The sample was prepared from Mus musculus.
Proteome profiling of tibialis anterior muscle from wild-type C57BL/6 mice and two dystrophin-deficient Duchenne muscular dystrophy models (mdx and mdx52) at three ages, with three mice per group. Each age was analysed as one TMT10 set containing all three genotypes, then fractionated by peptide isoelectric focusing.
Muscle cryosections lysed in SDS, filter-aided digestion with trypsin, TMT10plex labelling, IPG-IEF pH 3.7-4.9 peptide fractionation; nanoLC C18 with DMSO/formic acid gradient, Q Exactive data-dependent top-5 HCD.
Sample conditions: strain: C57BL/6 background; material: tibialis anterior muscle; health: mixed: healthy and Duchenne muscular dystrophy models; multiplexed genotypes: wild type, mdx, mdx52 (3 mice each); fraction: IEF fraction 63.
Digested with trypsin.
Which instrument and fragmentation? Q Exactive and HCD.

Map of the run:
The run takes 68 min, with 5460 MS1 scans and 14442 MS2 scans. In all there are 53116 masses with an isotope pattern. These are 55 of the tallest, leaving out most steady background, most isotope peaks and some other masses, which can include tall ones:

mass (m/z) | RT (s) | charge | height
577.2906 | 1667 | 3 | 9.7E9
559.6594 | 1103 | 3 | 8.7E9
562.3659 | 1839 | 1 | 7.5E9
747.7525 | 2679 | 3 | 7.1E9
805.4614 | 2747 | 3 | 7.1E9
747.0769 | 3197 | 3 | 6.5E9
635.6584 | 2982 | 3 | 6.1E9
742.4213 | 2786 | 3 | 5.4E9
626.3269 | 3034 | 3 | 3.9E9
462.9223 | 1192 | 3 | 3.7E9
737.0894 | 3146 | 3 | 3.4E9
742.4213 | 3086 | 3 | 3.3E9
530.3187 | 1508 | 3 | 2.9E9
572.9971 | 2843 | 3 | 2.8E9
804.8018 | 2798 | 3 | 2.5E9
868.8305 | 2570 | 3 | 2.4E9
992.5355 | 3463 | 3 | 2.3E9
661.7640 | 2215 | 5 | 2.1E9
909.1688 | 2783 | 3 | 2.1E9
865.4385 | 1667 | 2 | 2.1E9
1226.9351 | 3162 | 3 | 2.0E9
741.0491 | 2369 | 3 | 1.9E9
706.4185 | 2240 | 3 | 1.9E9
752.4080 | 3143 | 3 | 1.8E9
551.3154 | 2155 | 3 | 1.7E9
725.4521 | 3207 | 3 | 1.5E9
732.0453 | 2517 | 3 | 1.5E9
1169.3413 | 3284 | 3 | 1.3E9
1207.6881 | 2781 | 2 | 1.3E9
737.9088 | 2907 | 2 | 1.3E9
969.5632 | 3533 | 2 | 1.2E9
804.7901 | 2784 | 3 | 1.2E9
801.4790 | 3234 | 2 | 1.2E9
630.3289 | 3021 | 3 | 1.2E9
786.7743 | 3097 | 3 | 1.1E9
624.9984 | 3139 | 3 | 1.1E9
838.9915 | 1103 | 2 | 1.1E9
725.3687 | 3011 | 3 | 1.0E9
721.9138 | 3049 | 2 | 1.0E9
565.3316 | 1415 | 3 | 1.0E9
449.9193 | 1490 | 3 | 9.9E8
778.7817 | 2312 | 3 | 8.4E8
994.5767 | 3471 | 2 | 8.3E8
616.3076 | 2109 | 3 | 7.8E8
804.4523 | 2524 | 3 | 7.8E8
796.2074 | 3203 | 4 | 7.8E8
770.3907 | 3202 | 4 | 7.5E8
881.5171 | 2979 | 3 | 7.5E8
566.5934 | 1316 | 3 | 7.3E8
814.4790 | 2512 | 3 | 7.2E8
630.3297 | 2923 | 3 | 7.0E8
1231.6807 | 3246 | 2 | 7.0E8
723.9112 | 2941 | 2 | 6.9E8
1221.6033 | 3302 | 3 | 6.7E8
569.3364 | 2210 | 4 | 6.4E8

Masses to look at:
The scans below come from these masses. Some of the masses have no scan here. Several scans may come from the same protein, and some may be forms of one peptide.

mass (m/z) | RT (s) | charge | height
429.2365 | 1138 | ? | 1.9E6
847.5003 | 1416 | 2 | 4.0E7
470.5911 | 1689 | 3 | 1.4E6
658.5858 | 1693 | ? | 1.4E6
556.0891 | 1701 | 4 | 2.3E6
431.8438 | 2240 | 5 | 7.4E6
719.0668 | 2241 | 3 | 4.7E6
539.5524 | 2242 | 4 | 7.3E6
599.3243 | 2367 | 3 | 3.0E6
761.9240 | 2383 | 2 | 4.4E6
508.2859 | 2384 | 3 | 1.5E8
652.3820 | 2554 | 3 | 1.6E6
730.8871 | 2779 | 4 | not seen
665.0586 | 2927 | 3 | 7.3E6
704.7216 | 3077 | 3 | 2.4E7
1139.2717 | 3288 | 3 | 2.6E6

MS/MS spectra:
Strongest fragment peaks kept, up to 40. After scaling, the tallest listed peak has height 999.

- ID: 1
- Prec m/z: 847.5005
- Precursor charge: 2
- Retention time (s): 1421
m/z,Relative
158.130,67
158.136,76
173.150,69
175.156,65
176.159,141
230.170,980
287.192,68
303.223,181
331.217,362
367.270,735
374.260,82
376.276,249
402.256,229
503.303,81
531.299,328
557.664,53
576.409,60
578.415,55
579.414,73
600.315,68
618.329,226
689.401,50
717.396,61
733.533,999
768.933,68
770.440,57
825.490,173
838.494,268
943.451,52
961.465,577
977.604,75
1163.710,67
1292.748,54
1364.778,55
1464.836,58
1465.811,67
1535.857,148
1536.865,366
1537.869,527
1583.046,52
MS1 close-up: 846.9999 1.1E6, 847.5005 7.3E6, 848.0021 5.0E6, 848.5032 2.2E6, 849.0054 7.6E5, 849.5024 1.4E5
Rank 1: [+229.1629]-TAESVEDK[+229.1629]K[+229.1629] (99%)
From: a variant or close relative of Titin (Ttn, A2ASS6)
Peak identities: 230.170 (whole tag), 303.223 (a1), 331.217 (b1), 374.260 (a2), 376.276 (y1), 402.256 (b2), 503.303 (a3), 531.299 (b3), 600.315 (b4-H2O), 618.329 (b4), 689.401 (a5), 717.396 (b5), 733.533 (y2), 838.494 (p-H2O 2+), 943.451 (b7-H2O), 961.465 (b7), 977.604 (y4), 1163.710 (y6), 1292.748 (y7)

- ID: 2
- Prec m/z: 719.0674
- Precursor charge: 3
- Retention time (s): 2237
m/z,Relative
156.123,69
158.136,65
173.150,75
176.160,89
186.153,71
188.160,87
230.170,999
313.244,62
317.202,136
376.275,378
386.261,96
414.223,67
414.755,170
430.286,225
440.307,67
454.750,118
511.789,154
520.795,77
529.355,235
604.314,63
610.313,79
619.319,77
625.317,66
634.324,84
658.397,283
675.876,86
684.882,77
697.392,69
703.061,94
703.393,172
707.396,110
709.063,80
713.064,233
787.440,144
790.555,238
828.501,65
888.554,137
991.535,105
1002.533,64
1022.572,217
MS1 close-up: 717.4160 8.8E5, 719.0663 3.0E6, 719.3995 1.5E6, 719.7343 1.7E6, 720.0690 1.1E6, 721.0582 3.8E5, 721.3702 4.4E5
Rank 1: [+229.1629]-SLVEESQLPDGK[+229.1629]K[+229.1629] and a calcium ion in place of two protons (+37.947 Da), position not fixed by the fragments (90%)
From: Titin (Ttn, A2ASS6)
Peak identities: 230.170 (whole tag), 317.202 (b1), 376.275 (y1), 430.286 (b2), 511.789 (y5-H2O 2+), 520.795 (y5 2+), 529.355 (b3), 658.397 (b4), 675.876 (y8-H2O 2+), 684.882 (y8 2+), 713.064 (p-H2O 3+), 787.440 (b5), 790.555 (y3), 1002.533 (b7), 1022.572 (y5-H2O)

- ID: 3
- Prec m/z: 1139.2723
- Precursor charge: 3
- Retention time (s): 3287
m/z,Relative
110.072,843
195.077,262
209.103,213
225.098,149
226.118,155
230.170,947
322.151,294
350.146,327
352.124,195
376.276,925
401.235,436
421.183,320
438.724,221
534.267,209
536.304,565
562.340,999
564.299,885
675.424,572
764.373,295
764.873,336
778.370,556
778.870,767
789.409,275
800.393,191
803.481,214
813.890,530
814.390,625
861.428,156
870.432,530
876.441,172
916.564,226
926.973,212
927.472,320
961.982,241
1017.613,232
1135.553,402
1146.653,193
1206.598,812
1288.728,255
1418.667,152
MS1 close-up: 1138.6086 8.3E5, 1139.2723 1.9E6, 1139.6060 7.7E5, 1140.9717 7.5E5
Rank 1: [+229.1629]-GNYPQSSTAAPDHALLSSVAAETLQLGEK[+229.1629] isolated at M+2 (99%)
From: Titin (Ttn, A2ASS6)
Peak identities: 110.072 (H immonium), 209.103 (internal HA), 226.118 (internal PQ), 230.170 (whole tag), 350.146 (internal PDH), 376.276 (y1), 401.235 (b2), 421.183 (internal APDH), 534.267 (internal PDHAL), 536.304 (a3), 562.340 (y3), 564.299 (b3), 675.424 (y4), 778.370 (b13 2+), 778.870 (b13 2+ isotope), 789.409 (b5), 803.481 (y5), 813.890 (b14 2+), 814.390 (b14 2+ isotope), 861.428 (b15-H2O 2+), 870.432 (b15 2+), 876.441 (b6), 916.564 (y6), 926.973 (b16 2+), 927.472 (b16 2+ isotope), 961.982 (b17-NH3 2+), 1017.613 (y7), 1135.553 (b9), 1146.653 (y8), 1206.598 (b10), 1288.728 (y10), 1418.667 (b12)

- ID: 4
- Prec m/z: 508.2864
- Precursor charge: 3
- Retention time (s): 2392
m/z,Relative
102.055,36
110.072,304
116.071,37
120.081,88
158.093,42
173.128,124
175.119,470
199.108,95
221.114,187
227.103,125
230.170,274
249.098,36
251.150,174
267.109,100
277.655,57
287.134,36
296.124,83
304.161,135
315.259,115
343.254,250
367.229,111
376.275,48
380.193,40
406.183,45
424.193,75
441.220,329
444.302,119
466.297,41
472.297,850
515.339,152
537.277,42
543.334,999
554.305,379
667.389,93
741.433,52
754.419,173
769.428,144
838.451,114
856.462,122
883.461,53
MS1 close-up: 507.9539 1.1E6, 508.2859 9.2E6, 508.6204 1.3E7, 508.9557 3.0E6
Rank 1: [+229.1629]-LEAPESILHER (99%)
From: Titin (Ttn, A2ASS6)
Peak identities: 102.055 (E immonium), 110.072 (H immonium), 158.093 (y1-NH3), 175.119 (y1), 199.108 (internal PE-CO), 221.114 (y3 2+), 227.103 (internal PE), 230.170 (whole tag), 249.098 (internal HE-H2O), 251.150 (internal LH), 267.109 (internal HE), 277.655 (y4 2+), 287.134 (y2-NH3), 304.161 (y2), 315.259 (a1), 343.254 (b1), 380.193 (internal LHE), 424.193 (y3-NH3), 441.220 (y3), 444.302 (a2), 472.297 (b2), 515.339 (a3), 537.277 (y4-NH3), 543.334 (b3), 554.305 (y4), 667.389 (y5), 741.433 (a5), 754.419 (y6), 769.428 (b5), 838.451 (b6-H2O), 856.462 (b6), 883.461 (y7)

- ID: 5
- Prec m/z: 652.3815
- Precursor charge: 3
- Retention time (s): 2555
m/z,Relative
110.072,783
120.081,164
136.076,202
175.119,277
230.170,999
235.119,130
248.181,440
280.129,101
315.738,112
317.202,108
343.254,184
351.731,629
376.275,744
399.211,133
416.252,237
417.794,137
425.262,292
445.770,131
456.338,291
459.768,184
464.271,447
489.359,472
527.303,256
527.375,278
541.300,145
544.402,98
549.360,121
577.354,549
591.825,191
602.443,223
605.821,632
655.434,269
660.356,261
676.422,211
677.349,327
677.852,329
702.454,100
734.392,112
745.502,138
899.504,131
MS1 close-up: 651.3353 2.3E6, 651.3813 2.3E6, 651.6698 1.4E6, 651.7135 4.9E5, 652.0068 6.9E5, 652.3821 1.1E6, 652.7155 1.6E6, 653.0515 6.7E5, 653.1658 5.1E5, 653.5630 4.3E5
Rank 1: [+229.1629]-K[+229.1629]DESYEE[+14.0157]LLK[+229.1629] (90%)
From: Titin (Ttn, A2ASS6)
Peak identities: 136.076 (Y immonium), 230.170 (whole tag), 351.731 (b2 2+), 376.275 (y1), 416.252 (b3 2+), 459.768 (b4 2+), 489.359 (y2), 541.300 (b5 2+), 602.443 (y3), 605.821 (b6 2+), 677.349 (b7 2+), 677.852 (b7 2+ isotope), 702.454 (b2), 745.502 (y4)

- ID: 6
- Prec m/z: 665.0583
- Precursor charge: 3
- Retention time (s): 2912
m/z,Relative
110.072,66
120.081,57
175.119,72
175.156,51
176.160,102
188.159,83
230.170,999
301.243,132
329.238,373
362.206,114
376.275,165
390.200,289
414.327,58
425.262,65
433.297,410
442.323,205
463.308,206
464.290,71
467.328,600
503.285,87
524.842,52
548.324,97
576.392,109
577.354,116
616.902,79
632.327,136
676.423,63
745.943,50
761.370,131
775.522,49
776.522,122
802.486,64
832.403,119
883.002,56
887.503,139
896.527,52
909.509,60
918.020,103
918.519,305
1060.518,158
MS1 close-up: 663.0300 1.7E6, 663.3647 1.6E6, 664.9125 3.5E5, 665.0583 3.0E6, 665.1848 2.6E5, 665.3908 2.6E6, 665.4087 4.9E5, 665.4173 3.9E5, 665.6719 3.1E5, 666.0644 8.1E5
Rank 1: [+229.1629]-C[+57.0215]IEEAIDK[+229.1629]LSK[+229.1629] (99%)
From: Glutamine synthetase (Glul, P15105)
Peak identities: 230.170 (whole tag), 362.206 (a1), 376.275 (y1), 390.200 (b1), 463.308 (y2), 467.328 (y4 2+), 503.285 (b2), 524.842 (y5 2+), 576.392 (y3), 616.902 (y7 2+), 632.327 (b3), 745.943 (y9 2+), 761.370 (b4), 802.486 (y10 2+), 832.403 (b5), 1060.518 (b7)

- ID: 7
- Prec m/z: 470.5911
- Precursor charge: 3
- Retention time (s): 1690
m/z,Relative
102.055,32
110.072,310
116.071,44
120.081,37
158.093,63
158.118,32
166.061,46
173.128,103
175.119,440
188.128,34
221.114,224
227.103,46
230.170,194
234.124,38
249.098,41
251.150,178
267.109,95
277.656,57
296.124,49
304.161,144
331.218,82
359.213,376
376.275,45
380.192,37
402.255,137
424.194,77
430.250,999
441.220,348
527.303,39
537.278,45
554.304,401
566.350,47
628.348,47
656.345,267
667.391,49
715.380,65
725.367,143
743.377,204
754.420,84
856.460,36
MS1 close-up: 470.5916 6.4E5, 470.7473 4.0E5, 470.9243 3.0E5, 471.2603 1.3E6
Against scan 4, the neutral mass is about 113.09 Da lighter. The peaks in common include that scan's y1, y2, y3, y3 2+, y4, y4 2+, y5 and y6. Shifted by that mass: that scan's b2 to 359.213 (b1 here), b3 to 430.250 (b2 here), b5 to 656.345 (b4 here), b6 to 743.377 (b5 here).
Rank 1: [+229.1629]-EAPESILHER (99%)
From: Titin (Ttn, A2ASS6)
Peak identities: 102.055 (E immonium), 110.072 (H immonium), 158.093 (y1-NH3), 175.119 (y1), 221.114 (y3 2+), 227.103 (internal PE), 230.170 (whole tag), 249.098 (internal HE-H2O), 251.150 (internal LH), 267.109 (internal HE), 277.656 (y4 2+), 304.161 (y2), 331.218 (a1), 359.213 (b1), 380.192 (internal LHE), 402.255 (a2), 424.194 (y3-NH3), 430.250 (b2), 441.220 (y3), 527.303 (b3), 537.278 (y4-NH3), 554.304 (y4), 628.348 (a4), 656.345 (b4), 667.391 (y5), 715.380 (a5), 725.367 (b5-H2O), 743.377 (b5), 754.420 (y6), 856.460 (b6)

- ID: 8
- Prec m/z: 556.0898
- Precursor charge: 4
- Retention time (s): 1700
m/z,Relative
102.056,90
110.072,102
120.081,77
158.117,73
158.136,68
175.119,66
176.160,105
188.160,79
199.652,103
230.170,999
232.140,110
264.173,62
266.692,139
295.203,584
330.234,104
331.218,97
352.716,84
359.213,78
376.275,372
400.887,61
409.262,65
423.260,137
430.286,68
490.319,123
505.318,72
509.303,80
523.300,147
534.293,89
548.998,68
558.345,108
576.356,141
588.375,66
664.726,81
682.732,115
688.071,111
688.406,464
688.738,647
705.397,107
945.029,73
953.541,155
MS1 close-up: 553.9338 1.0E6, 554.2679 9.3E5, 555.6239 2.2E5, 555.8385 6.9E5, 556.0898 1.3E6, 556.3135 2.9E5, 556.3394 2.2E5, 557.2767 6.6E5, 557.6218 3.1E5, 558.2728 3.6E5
Rank 1: [+229.1629]-EK[+229.1629]EAELK[+229.1629]EAEK[+229.1629] isolated at M+1 (99%)
From: Septin-6 (Septin6, Q9R1T4) (or a close relative)
Peak identities: 102.056 (E immonium), 230.170 (whole tag), 331.218 (a1), 359.213 (b1), 376.275 (y1), 423.260 (b3 2+), 505.318 (y2), 523.300 (b5 2+), 548.998 (b8 3+), 558.345 (y3-H2O), 576.356 (y3), 588.375 (y6 2+), 705.397 (y4)

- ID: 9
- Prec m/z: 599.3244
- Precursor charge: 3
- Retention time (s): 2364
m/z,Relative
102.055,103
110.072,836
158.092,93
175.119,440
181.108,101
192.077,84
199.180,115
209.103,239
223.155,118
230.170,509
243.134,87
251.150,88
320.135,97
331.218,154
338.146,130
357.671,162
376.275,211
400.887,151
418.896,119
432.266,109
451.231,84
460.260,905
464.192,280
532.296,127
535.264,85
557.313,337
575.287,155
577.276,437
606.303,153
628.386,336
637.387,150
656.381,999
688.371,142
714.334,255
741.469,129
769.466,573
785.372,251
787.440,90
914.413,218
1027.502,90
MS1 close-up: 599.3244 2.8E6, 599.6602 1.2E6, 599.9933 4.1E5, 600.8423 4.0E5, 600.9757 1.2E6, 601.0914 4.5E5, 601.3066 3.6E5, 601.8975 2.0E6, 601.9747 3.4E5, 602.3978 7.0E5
Rank 1: [+229.1629]-TEPVLIEAHIC[+57.0215]ER (99%)
From: Tubulin-specific chaperone D (Tbcd, Q8BYA0)
Peak identities: 102.055 (E immonium), 110.072 (H immonium), 158.092 (y1-NH3), 175.119 (y1), 181.108 (internal AH-CO), 209.103 (internal AH), 223.155 (internal HI-CO), 230.170 (whole tag), 243.134 (internal IE), 251.150 (internal HI), 320.135 (internal EAH-H2O), 331.218 (b1), 338.146 (internal EAH), 357.671 (y5 2+), 432.266 (a2), 451.231 (internal IEAH), 460.260 (b2), 464.192 (y3), 557.313 (b3), 577.276 (y4), 628.386 (a4), 656.381 (b4), 714.334 (y5), 741.469 (a5), 769.466 (b5), 785.372 (y6), 914.413 (y7), 1027.502 (y8)

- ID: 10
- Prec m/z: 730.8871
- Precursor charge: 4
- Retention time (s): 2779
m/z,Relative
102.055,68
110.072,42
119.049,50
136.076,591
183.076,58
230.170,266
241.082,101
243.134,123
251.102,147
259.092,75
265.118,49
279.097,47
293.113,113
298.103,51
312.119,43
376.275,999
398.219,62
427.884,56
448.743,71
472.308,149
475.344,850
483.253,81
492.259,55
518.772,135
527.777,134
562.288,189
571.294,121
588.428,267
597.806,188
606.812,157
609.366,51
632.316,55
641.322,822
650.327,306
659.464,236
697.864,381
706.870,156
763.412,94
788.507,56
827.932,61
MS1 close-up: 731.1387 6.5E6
Rank 1: NK[+229.1629]HGETSASASLLEEADYEALVK[+229.1629] (99%)
From: Titin (Ttn, A2ASS6)
Peak identities: 102.055 (E immonium), 110.072 (H immonium), 136.076 (Y immonium), 230.170 (whole tag), 241.082 (internal EE-H2O), 243.134 (internal LE), 251.102 (internal DY-CO), 259.092 (internal EE), 265.118 (internal YE-CO), 279.097 (internal DY), 293.113 (internal YE), 376.275 (y1), 398.219 (b5 2+), 448.743 (b6 2+), 472.308 (b2), 475.344 (y2), 483.253 (b7-H2O 2+), 492.259 (b7 2+), 518.772 (b8-H2O 2+), 527.777 (b8 2+), 562.288 (b9-H2O 2+), 571.294 (b9 2+), 588.428 (y3), 597.806 (b10-H2O 2+), 606.812 (b10 2+), 609.366 (b3), 641.322 (b11-H2O 2+), 650.327 (b11 2+), 659.464 (y4), 697.864 (b12-H2O 2+), 706.870 (b12 2+), 763.412 (b13 2+), 788.507 (y5), 827.932 (b14 2+)

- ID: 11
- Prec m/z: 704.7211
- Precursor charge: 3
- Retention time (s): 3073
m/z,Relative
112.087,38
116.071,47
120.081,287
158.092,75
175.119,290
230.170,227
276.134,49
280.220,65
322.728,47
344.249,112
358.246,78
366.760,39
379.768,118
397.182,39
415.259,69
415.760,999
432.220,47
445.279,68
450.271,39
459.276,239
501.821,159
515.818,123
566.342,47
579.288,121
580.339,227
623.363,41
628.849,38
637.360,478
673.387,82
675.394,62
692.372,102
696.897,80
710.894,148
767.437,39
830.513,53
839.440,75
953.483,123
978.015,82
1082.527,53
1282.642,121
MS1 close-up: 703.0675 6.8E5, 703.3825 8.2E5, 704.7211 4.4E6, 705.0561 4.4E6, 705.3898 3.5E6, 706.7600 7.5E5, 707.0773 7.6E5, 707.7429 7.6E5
Rank 1: [+229.1629]-K[+229.1629]GADSLENFLFQER (99%)
From: ATP-dependent RNA helicase DDX3Y (Ddx3y, Q62095)
Peak identities: 112.087 (R-NH3 immonium), 120.081 (F immonium), 158.092 (y1-NH3), 175.119 (y1), 230.170 (whole tag), 276.134 (internal FQ), 322.728 (b2 2+), 358.246 (b3 2+), 415.760 (b4 2+), 432.220 (y3), 450.271 (b5-H2O 2+), 459.276 (b5 2+), 515.818 (b6 2+), 579.288 (y4), 580.339 (b7 2+), 628.849 (b8-NH3 2+), 637.360 (b8 2+), 692.372 (y5), 710.894 (b9 2+), 767.437 (b10 2+), 830.513 (b4), 839.440 (y6), 953.483 (y7), 1082.527 (y8), 1282.642 (y10)

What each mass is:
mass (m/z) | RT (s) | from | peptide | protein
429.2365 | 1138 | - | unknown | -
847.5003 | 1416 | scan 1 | [+229.1629]-TAESVEDK[+229.1629]K[+229.1629] | a variant or close relative of Ttn
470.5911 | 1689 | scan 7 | [+229.1629]-EAPESILHER | Ttn
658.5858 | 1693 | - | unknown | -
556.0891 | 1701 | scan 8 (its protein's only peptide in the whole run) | [+229.1629]-EK[+229.1629]EAELK[+229.1629]EAEK[+229.1629] isolated at M+1 | Septin6 (or a close relative) (rests on one peptide)
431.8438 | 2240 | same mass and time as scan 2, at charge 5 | [+229.1629]-SLVEESQLPDGK[+229.1629]K[+229.1629] with a calcium ion in place of two protons (+37.947 Da); the site is not settled | Ttn
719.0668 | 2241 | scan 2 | [+229.1629]-SLVEESQLPDGK[+229.1629]K[+229.1629], carrying a calcium ion in place of two protons (+37.947 Da) at an undetermined site | Ttn
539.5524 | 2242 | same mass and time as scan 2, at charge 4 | [+229.1629]-SLVEESQLPDGK[+229.1629]K[+229.1629] with a calcium ion in place of two protons (+37.947 Da); the site is not settled | Ttn
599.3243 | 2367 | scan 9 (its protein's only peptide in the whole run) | [+229.1629]-TEPVLIEAHIC[+57.0215]ER | Tbcd (rests on one peptide)
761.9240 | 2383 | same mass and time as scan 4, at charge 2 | [+229.1629]-LEAPESILHER | Ttn
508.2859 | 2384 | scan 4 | [+229.1629]-LEAPESILHER | Ttn
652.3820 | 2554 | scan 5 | [+229.1629]-K[+229.1629]DESYEE[+14.0157]LLK[+229.1629] | Ttn
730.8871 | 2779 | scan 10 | NK[+229.1629]HGETSASASLLEEADYEALVK[+229.1629] | Ttn
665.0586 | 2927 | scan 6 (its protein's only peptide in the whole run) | [+229.1629]-C[+57.0215]IEEAIDK[+229.1629]LSK[+229.1629] | Glul (rests on one peptide)
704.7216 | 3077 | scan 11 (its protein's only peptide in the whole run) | [+229.1629]-K[+229.1629]GADSLENFLFQER | Ddx3y (rests on one peptide)
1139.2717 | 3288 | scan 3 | [+229.1629]-GNYPQSSTAAPDHALLSSVAAETLQLGEK[+229.1629] isolated at M+2 | Ttn

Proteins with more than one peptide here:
- Scans 1, 2, 3, 4, 5, 7 and 10: 7 peptides of Titin (Ttn, A2ASS6) or of its close relatives.